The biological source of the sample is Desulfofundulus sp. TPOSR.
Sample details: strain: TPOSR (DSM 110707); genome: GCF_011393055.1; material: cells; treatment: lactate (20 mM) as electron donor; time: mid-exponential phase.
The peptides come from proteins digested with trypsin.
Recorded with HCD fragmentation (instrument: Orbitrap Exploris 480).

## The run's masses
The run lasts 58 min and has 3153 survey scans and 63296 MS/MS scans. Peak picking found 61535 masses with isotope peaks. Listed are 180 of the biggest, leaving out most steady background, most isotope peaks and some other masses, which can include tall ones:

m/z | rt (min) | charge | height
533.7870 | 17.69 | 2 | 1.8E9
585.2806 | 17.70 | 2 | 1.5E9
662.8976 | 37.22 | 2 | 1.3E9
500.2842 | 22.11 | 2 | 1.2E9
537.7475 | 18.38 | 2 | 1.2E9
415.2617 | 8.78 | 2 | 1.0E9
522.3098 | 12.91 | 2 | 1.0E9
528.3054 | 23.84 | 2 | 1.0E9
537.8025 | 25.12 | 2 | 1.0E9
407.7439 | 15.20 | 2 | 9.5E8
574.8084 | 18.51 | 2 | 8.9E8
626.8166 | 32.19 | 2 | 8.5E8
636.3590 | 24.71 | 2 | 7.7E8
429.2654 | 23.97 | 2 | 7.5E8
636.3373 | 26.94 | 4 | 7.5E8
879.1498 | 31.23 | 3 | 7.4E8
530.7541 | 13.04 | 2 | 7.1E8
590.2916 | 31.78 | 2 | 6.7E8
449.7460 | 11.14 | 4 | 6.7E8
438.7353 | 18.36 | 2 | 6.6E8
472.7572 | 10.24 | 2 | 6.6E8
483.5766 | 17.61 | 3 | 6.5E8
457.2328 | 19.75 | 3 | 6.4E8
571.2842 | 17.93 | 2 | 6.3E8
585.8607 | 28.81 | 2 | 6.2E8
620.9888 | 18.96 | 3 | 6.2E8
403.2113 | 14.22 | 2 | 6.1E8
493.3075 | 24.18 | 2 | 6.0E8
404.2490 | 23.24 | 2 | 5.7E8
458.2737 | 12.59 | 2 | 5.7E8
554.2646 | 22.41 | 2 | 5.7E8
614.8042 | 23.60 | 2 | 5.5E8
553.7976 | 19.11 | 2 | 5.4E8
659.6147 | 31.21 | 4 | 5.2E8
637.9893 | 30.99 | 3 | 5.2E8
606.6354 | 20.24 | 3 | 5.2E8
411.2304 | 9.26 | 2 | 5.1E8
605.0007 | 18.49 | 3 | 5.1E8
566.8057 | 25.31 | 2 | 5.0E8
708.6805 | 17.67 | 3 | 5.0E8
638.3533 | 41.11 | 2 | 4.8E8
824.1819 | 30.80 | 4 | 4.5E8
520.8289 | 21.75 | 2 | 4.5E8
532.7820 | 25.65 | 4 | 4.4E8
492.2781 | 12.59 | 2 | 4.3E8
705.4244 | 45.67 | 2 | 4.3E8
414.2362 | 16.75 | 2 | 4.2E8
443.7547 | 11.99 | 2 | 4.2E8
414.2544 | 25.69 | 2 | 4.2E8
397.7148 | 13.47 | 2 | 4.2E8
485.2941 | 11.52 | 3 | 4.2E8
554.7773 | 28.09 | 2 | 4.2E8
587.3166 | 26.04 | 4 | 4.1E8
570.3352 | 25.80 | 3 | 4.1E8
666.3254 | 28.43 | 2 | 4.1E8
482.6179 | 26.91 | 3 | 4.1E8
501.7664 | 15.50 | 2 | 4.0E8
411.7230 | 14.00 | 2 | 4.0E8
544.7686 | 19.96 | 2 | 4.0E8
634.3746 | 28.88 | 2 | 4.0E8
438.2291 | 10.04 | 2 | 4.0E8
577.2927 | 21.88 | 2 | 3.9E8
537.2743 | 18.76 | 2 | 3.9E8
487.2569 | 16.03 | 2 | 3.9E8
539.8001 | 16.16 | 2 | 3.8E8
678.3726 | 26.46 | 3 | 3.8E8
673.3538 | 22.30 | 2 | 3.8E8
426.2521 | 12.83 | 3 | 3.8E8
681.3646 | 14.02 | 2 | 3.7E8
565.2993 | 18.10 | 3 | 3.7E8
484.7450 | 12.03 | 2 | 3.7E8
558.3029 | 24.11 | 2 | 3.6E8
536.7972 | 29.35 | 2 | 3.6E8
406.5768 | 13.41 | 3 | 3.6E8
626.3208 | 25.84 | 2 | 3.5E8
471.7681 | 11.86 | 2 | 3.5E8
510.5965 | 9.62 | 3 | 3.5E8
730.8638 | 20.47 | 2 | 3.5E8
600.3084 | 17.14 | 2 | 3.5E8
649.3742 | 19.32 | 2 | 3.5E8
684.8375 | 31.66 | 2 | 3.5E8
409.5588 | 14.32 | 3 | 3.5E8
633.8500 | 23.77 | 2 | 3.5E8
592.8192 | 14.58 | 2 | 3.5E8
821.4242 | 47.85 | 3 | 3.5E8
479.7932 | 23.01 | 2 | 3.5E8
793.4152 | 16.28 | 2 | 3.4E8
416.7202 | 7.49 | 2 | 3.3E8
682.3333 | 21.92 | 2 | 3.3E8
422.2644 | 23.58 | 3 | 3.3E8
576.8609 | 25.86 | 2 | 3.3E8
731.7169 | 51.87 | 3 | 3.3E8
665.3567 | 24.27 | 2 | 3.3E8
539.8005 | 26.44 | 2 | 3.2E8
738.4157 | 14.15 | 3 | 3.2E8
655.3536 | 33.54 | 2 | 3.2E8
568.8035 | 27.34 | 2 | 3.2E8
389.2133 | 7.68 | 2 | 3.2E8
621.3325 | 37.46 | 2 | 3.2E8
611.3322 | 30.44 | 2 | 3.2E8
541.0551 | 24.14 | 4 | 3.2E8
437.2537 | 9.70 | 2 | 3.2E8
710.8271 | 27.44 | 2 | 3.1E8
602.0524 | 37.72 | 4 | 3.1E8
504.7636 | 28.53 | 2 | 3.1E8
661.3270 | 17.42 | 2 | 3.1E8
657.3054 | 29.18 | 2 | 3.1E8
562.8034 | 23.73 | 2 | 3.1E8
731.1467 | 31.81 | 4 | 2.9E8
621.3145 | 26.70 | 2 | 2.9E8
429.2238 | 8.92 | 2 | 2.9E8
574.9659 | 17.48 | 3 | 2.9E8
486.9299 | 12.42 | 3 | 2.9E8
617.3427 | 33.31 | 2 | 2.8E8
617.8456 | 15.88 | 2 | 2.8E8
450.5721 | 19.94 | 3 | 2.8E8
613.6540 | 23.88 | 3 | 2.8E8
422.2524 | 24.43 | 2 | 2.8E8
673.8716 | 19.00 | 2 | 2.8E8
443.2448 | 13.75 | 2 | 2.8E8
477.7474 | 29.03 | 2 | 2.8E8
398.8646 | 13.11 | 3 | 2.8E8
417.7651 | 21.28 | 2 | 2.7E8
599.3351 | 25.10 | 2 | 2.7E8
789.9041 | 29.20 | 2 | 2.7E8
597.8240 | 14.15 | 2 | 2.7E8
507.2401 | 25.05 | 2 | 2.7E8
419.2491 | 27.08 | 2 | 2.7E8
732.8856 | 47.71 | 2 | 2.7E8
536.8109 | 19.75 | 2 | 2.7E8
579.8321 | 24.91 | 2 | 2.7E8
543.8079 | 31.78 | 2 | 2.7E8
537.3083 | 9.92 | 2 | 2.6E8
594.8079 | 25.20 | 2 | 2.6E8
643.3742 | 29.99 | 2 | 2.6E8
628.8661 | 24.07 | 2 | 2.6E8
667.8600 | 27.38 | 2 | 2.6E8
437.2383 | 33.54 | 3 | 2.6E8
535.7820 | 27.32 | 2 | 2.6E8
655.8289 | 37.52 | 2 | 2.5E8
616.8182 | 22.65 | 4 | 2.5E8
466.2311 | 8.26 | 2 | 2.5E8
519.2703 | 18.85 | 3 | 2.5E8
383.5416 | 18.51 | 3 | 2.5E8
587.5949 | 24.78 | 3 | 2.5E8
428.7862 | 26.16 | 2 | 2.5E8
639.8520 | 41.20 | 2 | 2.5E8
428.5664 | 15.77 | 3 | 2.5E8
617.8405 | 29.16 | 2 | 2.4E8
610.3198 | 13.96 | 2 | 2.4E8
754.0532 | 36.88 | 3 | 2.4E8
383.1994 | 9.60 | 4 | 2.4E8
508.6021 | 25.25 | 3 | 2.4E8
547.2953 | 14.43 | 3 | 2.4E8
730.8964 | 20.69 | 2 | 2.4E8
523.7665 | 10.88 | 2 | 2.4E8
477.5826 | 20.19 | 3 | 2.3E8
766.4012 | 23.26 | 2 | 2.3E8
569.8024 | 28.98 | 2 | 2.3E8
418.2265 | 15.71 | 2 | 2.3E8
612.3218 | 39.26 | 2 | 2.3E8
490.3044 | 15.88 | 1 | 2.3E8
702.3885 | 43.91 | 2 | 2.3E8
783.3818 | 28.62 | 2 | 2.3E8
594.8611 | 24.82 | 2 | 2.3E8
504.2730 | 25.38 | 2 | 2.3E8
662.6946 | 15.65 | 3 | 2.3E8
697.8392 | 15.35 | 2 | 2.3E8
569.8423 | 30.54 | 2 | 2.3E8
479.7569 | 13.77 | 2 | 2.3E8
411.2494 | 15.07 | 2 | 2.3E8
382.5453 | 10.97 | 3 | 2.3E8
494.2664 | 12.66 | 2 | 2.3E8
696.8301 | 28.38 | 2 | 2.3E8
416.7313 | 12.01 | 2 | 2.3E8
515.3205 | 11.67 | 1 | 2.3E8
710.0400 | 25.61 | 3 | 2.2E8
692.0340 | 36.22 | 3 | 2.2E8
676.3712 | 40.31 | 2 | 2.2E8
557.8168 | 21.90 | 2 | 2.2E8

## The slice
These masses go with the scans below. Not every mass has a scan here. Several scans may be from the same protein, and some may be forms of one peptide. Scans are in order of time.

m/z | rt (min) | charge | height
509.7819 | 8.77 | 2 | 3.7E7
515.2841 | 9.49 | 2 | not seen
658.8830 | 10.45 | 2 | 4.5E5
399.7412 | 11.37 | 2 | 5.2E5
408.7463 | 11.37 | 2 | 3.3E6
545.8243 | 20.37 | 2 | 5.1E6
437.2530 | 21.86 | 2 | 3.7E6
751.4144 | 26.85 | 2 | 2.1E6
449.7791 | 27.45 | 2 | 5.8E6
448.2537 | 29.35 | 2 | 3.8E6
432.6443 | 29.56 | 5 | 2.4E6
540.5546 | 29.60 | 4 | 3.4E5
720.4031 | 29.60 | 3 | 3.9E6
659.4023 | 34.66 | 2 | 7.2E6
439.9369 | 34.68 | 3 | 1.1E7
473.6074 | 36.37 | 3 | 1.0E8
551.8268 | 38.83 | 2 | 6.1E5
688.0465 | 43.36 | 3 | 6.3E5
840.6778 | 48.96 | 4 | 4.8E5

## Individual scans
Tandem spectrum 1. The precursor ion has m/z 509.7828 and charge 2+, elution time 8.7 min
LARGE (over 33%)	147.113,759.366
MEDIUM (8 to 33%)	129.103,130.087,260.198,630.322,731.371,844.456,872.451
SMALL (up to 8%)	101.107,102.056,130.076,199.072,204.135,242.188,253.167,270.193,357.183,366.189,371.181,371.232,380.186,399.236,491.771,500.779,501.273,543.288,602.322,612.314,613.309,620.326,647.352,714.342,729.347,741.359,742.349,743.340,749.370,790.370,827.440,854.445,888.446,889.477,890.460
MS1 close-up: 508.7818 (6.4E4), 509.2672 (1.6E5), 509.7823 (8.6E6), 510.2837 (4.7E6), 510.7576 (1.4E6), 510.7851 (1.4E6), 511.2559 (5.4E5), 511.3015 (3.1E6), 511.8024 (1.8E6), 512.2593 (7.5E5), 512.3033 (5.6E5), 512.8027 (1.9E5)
Plausible peptides:
  LRESGSELK (confidence 0.99)
Peak labels: 101.107: Imm-K; 102.056: Imm-E; 129.103: y1-H2O+; 130.087: y1-NH3+; 147.113: y1+; 242.188: y2-H2O+; 253.167: b2-NH3+; 260.198: y2+; 270.193: b2+; 371.181: b7-H2O++; 371.232: y3-H2O+; 380.186: b7++; 399.236: b3+; 500.779: precursor-H2O++; 501.273: precursor-NH3++; 543.288: b5+; 602.322: y6-H2O+; 612.314: b6-H2O+; 620.326: y6+; 630.322: b6+; 731.371: a7+; 741.359: b7-H2O+; 749.370: y7+; 759.366: b7+; 844.456: a8+; 854.445: b8-H2O+; 872.451: b8+; 888.446: y8-NH3+

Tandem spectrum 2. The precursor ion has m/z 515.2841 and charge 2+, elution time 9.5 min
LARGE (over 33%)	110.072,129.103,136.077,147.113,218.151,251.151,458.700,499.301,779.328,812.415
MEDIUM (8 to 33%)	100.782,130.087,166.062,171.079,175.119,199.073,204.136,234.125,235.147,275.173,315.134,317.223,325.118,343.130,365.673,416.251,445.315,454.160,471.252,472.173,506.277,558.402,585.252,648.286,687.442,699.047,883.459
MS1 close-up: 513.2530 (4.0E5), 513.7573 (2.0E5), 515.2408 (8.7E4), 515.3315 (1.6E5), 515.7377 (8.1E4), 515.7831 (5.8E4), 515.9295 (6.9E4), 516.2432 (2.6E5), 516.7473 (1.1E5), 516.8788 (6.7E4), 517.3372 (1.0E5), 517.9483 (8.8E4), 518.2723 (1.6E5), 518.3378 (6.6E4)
Plausible peptides:
  [-18.0106]-ESGSELKVAK (confidence 0.70)
  other (confidence 0.30)
Peak labels: 129.103: y1-H2O+; 130.087: y1-NH3+; 147.113: y1+; 171.079: a2+; 199.073: b2+; 218.151: y2+; 315.134: a4+; 317.223: y3+; 325.118: b4-H2O+; 343.130: b4+; 416.251: y8++; 445.315: y4+; 454.160: b5-H2O+; 472.173: b5+; 506.277: precursor-H2O++; 558.402: y5+; 585.252: b6+; 687.442: y6+; 812.415: b8+; 883.459: b9+

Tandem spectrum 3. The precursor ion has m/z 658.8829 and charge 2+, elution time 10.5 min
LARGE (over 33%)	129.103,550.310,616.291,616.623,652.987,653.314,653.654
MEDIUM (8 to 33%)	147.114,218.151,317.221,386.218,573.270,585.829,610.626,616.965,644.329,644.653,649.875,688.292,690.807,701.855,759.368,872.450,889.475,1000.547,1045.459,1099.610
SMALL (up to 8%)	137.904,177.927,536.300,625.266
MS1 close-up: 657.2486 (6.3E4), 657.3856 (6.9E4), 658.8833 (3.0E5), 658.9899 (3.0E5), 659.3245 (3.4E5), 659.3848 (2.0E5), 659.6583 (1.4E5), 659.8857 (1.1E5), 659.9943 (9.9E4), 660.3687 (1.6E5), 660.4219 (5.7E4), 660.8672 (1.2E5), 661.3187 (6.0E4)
Against scan 1, the neutral mass is about 298.20 Da heavier. Recurring here: scan 1's b7+, b8+ and y1+.
Plausible peptides:
  LRESGSELKVAK (confidence 0.90)
Peak labels: 129.103: y1-H2O+; 147.114: y1+; 218.151: y2+; 317.221: y3+; 550.310: b10++; 585.829: b11++; 649.875: precursor-H2O++; 759.368: b7+; 872.450: b8+; 1000.547: b9+; 1099.610: b10+

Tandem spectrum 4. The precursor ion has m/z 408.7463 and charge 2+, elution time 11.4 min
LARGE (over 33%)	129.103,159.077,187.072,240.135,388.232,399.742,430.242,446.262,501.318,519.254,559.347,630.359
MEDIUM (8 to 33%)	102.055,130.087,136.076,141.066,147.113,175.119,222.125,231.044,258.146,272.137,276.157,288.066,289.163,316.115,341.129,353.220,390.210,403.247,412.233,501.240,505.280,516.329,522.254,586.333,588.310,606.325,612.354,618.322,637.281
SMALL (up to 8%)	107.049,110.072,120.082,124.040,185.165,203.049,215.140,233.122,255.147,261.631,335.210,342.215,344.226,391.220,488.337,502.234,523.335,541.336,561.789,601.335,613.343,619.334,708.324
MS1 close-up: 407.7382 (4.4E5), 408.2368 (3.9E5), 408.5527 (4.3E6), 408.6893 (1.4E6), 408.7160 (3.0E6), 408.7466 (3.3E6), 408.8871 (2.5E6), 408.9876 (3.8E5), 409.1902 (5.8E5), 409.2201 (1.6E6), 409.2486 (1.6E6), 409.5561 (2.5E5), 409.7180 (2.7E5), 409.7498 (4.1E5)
Plausible peptides:
  KELGIEK (confidence 0.60)
  EKLGIEK (confidence 0.25)
  other (confidence 0.15)
These differ by one swap of neighbours.
Peak labels for the first candidate: 102.055: Imm-E; 129.103: y1-H2O+; 130.087: y1-NH3+; 147.113: y1+; 240.135: b2-H2O+; 258.146: b2+; 276.157: y2+; 353.220: b3-H2O+; 399.742: precursor-H2O++; 446.262: y4+; 541.336: b5+; 559.347: y5+
Looks chimeric with: KVNYTVENTR, 3+, precursor 408.55. Ions: 175.119: y1+; 342.215: b3+; 390.210: y3+; 505.280: b4+; 519.254: y4+; 606.325: b5+; 618.322: y5+

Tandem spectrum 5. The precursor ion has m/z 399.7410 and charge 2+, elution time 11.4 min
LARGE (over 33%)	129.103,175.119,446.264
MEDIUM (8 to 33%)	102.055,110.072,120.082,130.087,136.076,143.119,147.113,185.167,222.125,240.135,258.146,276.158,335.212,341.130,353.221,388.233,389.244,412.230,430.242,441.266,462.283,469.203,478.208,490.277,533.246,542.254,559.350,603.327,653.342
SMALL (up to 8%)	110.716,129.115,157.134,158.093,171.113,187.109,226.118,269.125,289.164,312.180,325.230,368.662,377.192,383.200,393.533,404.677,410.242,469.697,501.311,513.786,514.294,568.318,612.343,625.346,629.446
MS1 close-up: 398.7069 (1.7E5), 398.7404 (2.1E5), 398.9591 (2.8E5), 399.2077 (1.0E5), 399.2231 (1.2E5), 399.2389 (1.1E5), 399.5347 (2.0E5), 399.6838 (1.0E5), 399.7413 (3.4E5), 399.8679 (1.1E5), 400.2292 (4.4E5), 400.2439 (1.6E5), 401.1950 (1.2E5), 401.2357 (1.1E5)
Plausible peptides:
  KE[-18.0106]LGIEK (confidence 0.80)
  other (confidence 0.20)
Peak labels: 102.055: Imm-E; 129.103: y1-H2O+; 130.087: y1-NH3+; 147.113: y1+; 222.125: b2-H2O+; 240.135: b2+; 258.146: y2-H2O+; 276.158: y2+; 325.230: a3+; 335.212: b3-H2O+; 353.221: b3+; 389.244: y3+; 410.242: b4+; 446.264: y4+; 559.350: y5+

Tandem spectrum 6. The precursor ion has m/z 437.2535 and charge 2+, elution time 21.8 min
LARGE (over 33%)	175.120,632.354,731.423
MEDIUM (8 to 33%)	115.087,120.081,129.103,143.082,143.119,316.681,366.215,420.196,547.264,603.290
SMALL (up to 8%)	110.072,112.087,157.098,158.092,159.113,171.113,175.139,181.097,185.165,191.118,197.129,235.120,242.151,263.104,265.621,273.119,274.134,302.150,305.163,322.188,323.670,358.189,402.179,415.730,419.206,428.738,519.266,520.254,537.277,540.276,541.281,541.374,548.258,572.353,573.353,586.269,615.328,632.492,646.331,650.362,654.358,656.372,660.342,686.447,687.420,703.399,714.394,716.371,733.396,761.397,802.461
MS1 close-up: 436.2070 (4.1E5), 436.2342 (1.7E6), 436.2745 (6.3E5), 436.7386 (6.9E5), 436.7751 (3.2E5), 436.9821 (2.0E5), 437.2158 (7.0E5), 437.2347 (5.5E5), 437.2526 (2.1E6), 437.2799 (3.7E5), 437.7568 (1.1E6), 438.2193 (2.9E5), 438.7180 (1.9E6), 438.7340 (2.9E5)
Plausible peptides:
  AAVLT[-18.0106]NFR (confidence 0.35)
  other (confidence 0.65)
Peak labels: 112.087: Imm-R-NH3; 115.087: a2+; 120.081: Imm-F; 143.082: b2+; 143.119: internal-AV-CO; 158.092: y1-NH3+; 171.113: internal-AV; 175.120: y1+; 197.129: internal-LT[-18.0106]; 242.151: b3+; 305.163: y2-NH3+; 316.681: y5++; 322.188: y2+; 366.215: y6++; 419.206: y3-NH3+; 428.738: precursor-NH3++; 519.266: y4+; 615.328: y5-NH3+; 632.354: y5+; 714.394: y6-NH3+; 731.423: y6+; 802.461: y7+

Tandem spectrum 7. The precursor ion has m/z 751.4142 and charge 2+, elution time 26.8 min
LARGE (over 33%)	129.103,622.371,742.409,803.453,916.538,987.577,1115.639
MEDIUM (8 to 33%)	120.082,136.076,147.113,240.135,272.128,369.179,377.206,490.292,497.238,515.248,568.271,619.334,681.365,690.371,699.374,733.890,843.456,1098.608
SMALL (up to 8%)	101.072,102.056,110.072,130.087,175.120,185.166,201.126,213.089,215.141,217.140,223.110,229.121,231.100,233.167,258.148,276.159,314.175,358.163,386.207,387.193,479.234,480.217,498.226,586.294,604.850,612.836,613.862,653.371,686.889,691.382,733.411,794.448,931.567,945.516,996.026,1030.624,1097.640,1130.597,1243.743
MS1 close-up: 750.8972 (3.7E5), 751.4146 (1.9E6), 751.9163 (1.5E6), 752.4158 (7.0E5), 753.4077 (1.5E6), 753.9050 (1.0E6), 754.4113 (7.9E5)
Plausible peptides:
  EEKQAILAELTEK (confidence 0.99)
Peak labels: 101.072: Imm-Q; 102.056: a1+; 129.103: y1-H2O+; 130.087: y1-NH3+; 147.113: y1+; 215.141: internal-LT; 231.100: a2+; 258.148: y2-H2O+; 276.159: y2+; 314.175: internal-LAE; 369.179: b3-H2O+; 377.206: y3+; 386.207: internal-EKQ; 387.193: b3+; 490.292: y4+; 497.238: b4-H2O+; 498.226: b4-NH3+; 515.248: b4+; 568.271: b5-H2O+; 586.294: b5+; 613.862: y11-NH3++; 619.334: y5+; 622.371: y11++; 681.365: b6-H2O+; 686.889: y12++; 690.371: y6+; 699.374: b6+; 742.409: precursor-H2O++; 794.448: b7-H2O+; 803.453: y7+; 916.538: y8+; 987.577: y9+; 1097.640: y10-H2O+; 1098.608: y10-NH3+; 1115.639: y10+; 1243.743: y11+

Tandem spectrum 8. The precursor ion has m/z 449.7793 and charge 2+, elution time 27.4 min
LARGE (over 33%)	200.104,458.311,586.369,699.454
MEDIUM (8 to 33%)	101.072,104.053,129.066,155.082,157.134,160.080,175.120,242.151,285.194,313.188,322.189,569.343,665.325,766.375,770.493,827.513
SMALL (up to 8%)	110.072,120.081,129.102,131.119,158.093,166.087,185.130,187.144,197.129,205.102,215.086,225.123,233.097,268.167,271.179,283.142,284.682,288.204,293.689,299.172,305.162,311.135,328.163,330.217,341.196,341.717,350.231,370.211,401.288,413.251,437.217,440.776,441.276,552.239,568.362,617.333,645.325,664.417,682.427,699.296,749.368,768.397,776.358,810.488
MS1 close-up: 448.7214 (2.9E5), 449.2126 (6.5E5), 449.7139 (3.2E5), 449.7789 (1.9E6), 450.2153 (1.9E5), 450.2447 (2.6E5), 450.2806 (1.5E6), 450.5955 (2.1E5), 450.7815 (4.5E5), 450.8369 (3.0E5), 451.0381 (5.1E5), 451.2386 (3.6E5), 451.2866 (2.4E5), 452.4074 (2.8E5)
Plausible peptides:
  AGALQGLLR (confidence 0.99)
Peak labels: 101.072: a2+; 129.066: b2+; 157.134: internal-AL-CO; 158.093: y1-NH3+; 175.120: y1+; 185.130: internal-AL; 200.104: b3+; 242.151: internal-LQ; 271.179: y2-NH3+; 285.194: a4+; 288.204: y2+; 293.689: y5++; 299.172: internal-LQG; 313.188: b4+; 341.717: y6-NH3++; 350.231: y6++; 370.211: internal-GALQ; 401.288: y3+; 440.776: precursor-H2O++; 458.311: y4+; 569.343: y5-NH3+; 586.369: y5+; 682.427: y6-NH3+; 699.454: y6+; 770.493: y7+; 810.488: y8-NH3+; 827.513: y8+

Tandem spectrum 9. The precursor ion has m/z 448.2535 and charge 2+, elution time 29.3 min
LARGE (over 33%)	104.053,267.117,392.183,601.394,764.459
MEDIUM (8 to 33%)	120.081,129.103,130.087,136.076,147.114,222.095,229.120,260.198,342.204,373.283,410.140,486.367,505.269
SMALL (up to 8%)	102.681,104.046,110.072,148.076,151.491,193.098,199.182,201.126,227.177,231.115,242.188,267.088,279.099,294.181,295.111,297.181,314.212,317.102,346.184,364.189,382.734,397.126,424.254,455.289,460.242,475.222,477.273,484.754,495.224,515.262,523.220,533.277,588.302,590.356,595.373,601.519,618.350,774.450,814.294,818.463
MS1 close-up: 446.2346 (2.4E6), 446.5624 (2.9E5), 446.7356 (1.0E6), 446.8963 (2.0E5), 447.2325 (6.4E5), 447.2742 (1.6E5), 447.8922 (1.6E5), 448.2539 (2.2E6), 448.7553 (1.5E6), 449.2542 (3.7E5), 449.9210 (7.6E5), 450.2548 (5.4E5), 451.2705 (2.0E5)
Plausible peptides:
  MYDIILK (confidence 0.99)
Peak labels: 104.053: Imm-M; 129.103: y1-H2O+; 130.087: y1-NH3+; 136.076: Imm-Y; 147.114: y1+; 199.182: internal-II-CO; 201.126: internal-DI-CO; 227.177: internal-II; 229.120: internal-DI; 242.188: y2-H2O+; 260.198: y2+; 267.117: a2+; 279.099: internal-YD; 295.111: b2+; 342.204: internal-DII; 373.283: y3+; 382.734: y6++; 392.183: internal-YDI; 410.140: b3+; 455.289: internal-DIIL; 486.367: y4+; 505.269: internal-YDII; 523.220: b4+; 601.394: y5+; 764.459: y6+

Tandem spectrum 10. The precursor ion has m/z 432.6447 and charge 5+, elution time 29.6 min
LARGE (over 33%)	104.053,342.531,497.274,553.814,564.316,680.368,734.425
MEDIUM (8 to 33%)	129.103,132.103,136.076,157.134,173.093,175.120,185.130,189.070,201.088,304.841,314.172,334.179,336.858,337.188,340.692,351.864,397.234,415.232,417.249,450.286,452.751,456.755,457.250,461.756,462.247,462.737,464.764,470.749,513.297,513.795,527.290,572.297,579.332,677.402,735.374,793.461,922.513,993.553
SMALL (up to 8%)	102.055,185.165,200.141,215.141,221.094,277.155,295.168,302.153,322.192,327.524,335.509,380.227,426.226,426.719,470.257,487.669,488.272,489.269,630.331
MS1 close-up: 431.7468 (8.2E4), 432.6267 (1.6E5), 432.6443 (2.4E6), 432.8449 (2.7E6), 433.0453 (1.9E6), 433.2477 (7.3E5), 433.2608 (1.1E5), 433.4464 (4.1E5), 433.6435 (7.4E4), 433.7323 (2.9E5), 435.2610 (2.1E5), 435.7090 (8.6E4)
Plausible peptides:
  PTREEKQAILAELTEKFR (confidence 0.99)
Peak labels: 102.055: Imm-E; 175.120: y1+; 314.172: b8+++; 322.192: y2+; 340.692: y5++; 351.864: b9+++; 397.234: y6++; 426.226: b7-H2O++; 426.719: b7-NH3++; 450.286: y3+; 452.751: y7-H2O++; 461.756: y7++; 470.749: b8++; 488.272: y8-H2O++; 497.274: y8++; 527.290: b9++; 553.814: y9++; 579.332: y4+; 680.368: y5+; 793.461: y6+; 922.513: y7+; 993.553: y8+

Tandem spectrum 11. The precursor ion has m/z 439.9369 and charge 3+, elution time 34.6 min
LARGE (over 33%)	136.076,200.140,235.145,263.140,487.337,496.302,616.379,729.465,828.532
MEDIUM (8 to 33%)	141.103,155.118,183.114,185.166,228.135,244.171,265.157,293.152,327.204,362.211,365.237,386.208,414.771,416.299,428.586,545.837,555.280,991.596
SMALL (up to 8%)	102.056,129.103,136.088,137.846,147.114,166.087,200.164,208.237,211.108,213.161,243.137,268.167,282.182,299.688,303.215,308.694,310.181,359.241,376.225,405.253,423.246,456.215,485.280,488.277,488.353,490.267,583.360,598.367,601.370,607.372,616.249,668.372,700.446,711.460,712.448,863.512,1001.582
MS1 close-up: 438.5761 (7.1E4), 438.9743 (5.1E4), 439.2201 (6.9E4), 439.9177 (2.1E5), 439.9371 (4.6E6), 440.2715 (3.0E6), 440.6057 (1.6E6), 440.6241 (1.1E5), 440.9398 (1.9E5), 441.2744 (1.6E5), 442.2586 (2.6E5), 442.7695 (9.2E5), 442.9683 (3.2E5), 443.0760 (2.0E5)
Plausible peptides:
  NLVYVLEAIRK (confidence 0.99)
Peak labels: 102.056: Imm-E; 129.103: y1-H2O+; 136.076: Imm-Y; 147.114: y1+; 185.166: internal-LV-CO; 200.140: a2+; 211.108: b2-NH3+; 213.161: internal-LV; 228.135: b2+; 235.145: internal-VY-CO; 243.137: internal-LE; 244.171: y4++; 263.140: internal-VY; 299.688: y5-H2O++; 303.215: y2+; 308.694: y5++; 310.181: b3-NH3+; 327.204: b3+; 362.211: internal-VYV; 365.237: y6++; 376.225: internal-LVY; 414.771: y7++; 416.299: y3+; 487.337: y4+; 490.267: b4+; 496.302: y8++; 545.837: y9++; 598.367: y5-H2O+; 616.379: y5+; 711.460: y6-H2O+; 729.465: y6+; 828.532: y7+; 991.596: y8+

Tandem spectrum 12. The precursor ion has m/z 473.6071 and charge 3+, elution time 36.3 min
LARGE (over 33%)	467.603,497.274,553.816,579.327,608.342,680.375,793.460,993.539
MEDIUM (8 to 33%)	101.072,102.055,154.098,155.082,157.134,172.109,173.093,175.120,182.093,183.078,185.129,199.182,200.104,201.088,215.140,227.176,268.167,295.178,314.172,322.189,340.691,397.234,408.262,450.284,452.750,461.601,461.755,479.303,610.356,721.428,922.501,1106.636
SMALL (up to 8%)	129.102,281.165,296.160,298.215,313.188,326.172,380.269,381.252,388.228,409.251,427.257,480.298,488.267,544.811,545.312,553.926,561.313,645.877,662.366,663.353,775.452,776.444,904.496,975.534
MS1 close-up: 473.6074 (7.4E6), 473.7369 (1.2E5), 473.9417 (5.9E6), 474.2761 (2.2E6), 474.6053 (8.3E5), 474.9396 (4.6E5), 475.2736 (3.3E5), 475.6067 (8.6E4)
Compared with scan 10, the neutral mass is about 740.39 Da lighter. Recurring here: that scan's y5++, y6+, y6++, y7+, y7++, y8+, y8++ and y9++.
Plausible peptides:
  QAILAELTEKFR (confidence 0.99)
Peak labels: 101.072: a1+; 102.055: Imm-E; 157.134: internal-AI-CO; 172.109: a2+; 173.093: internal-AE-CO; 175.120: y1+; 182.093: b2-H2O+; 183.078: b2-NH3+; 185.129: internal-AI; 199.182: internal-IL-CO; 200.104: b2+; 201.088: internal-AE; 215.140: internal-LT; 227.176: internal-IL; 281.165: y4-H2O++; 295.178: b3-H2O+; 296.160: b3-NH3+; 298.215: internal-AIL; 313.188: b3+; 314.172: internal-LAE; 322.189: y2+; 340.691: y5++; 388.228: y6-H2O++; 397.234: y6++; 408.262: b4-H2O+; 427.257: internal-ILAE; 450.284: y3+; 452.750: y7-H2O++; 461.755: y7++; 467.603: precursor-H2O+++; 479.303: b5-H2O+; 488.267: y8-H2O++; 497.274: y8++; 544.811: y9-H2O++; 545.312: y9-H2O++ 13C; 553.816: y9++; 561.313: y4-H2O+; 579.327: y4+; 608.342: b6-H2O+; 610.356: y10++; 645.877: y11++; 662.366: y5-H2O+; 663.353: y5-NH3+; 680.375: y5+; 721.428: b7-H2O+; 775.452: y6-H2O+; 793.460: y6+; 904.496: y7-H2O+; 922.501: y7+; 975.534: y8-H2O+; 993.539: y8+

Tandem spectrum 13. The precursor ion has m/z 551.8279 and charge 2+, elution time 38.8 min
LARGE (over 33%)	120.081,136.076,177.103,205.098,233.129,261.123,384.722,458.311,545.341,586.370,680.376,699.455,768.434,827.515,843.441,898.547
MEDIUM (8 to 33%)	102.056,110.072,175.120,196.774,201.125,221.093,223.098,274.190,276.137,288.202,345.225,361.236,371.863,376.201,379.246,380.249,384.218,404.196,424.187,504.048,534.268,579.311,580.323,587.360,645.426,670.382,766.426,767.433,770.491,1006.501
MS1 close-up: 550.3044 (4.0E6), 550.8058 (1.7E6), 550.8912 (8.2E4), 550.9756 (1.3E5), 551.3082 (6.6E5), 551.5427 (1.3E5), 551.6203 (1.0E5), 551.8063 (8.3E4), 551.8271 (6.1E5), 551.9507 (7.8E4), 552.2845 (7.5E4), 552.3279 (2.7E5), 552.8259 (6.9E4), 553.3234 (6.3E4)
Compared with scan 8, this peptide measures about 204.10 Da heavier. Recurring here: scan 8's y1+, y2+, y4+, y5+, y6+, y7+ and y8+. Shifted by that mass: scan 8's b3+ to 404.196 (b5+ here).
Plausible peptides:
  GFAGALQGLLR (confidence 0.90)
Peak labels: 120.081: Imm-F; 175.120: y1+; 177.103: a2+; 205.098: b2+; 276.137: b3+; 288.202: y2+; 376.201: a5+; 404.196: b5+; 458.311: y4+; 586.370: y5+; 699.455: y6+; 770.491: y7+; 827.515: y8+; 898.547: y9+

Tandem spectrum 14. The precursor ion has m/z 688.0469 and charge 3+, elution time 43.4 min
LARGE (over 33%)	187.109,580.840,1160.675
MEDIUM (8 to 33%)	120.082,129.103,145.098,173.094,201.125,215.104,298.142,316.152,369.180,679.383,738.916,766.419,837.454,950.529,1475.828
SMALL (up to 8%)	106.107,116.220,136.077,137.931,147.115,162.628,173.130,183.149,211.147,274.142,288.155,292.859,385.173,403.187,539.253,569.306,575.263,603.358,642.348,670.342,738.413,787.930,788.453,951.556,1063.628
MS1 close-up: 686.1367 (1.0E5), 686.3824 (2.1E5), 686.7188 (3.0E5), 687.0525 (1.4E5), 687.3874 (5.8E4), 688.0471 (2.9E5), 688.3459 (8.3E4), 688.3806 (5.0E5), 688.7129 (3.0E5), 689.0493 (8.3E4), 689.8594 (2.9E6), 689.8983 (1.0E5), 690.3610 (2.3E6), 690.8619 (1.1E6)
Plausible peptides:
  DVTATVDSIPLIASSVMSKK (confidence 0.99)
Peak labels: 129.103: y1-H2O+; 145.098: internal-TA-CO; 147.115: y1+; 173.094: internal-TA; 173.130: internal-VT-CO; 183.149: internal-IP-CO; 187.109: a2+; 201.125: internal-VT; 211.147: internal-IP; 215.104: b2+; 274.142: internal-TAT; 288.155: a3+; 298.142: b3-H2O+; 316.152: b3+; 369.180: b4-H2O+; 403.187: internal-TVDS; 580.840: y11++; 679.383: y6+; 738.413: y14++; 738.916: y14++ 13C; 766.419: y7+; 837.454: y8+; 950.529: y9+; 1063.628: y10+; 1160.675: y11+; 1475.828: y14+

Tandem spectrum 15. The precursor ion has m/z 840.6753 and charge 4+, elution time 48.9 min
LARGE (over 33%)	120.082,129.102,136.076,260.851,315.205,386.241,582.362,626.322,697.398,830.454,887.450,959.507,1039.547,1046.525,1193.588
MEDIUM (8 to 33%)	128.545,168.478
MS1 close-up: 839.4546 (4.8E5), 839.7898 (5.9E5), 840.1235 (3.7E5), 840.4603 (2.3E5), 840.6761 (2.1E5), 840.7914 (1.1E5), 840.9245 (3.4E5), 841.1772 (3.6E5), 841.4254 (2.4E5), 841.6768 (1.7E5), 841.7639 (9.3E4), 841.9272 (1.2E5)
Plausible peptides:
  LAANEAGLEGLDPYLEGPTAIAFGYEDPVAPAK (confidence 0.60)
  other (confidence 0.40)
Peak labels: 120.082: Imm-F; 129.102: y1-H2O+; 136.076: Imm-Y; 315.205: y3+; 386.241: y4+; 582.362: y6+; 697.398: y7+; 1039.547: b11+; 1046.525: y10+; 1193.588: y11+

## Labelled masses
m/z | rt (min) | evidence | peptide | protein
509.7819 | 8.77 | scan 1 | LRESGSELK | rplJ
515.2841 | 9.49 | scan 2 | [-18.0106]-ESGSELKVAK (uncertain) | rplJ, if the peptide is right
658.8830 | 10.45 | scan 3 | LRESGSELKVAK | rplJ
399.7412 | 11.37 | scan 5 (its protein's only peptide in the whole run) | KE[-18.0106]LGIEK (uncertain) | ATP-dependent Lon protease (A0A1M6ARC1), if the peptide is right (rests on one peptide)
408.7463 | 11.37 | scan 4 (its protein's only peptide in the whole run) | KELGIEK (uncertain) | ATP-dependent Lon protease (A0A1M6ARC1), if the peptide is right (rests on one peptide)
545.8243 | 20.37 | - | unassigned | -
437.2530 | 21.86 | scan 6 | AAVLT[-18.0106]NFR (only a guess) | rplJ, if the peptide is right
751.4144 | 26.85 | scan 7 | EEKQAILAELTEK | rplJ
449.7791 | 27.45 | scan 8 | AGALQGLLR | rplJ
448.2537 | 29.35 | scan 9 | MYDIILK | Pyrimidine-nucleoside phosphorylase (A0A1M6I886)
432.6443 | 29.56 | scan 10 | PTREEKQAILAELTEKFR | rplJ
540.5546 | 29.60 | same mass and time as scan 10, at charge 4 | PTREEKQAILAELTEKFR | rplJ
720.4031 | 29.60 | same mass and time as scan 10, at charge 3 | PTREEKQAILAELTEKFR | rplJ
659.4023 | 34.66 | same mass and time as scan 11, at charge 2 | NLVYVLEAIRK | rplJ
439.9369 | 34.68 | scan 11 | NLVYVLEAIRK | rplJ
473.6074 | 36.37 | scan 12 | QAILAELTEKFR | rplJ
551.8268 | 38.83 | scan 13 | GFAGALQGLLR | rplJ
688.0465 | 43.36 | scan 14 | DVTATVDSIPLIASSVMSKK | Pyrimidine-nucleoside phosphorylase (A0A1M6I886)
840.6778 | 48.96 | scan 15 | LAANEAGLEGLDPYLEGPTAIAFGYEDPVAPAK (uncertain) | rplJ, if the peptide is right

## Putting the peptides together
- Scans 1, 3, 7, 8, 10, 11, 12 and 13: 8 peptides of Large ribosomal subunit protein uL10 (rplJ, A0A1M6LZF4, Desulfofundulus thermosubterraneus). These scans cover residues 2-19, 44-55 and 148-169 of its 177 residues. Scans 2, 6 and 15 may belong here too.
- Scans 9 and 14: 2 peptides of Pyrimidine-nucleoside phosphorylase (SAMN02745219_02242, A0A1M6I886, Desulfofundulus thermosubterraneus). These scans cover residues 3-9 and 169-188 of its 444 residues.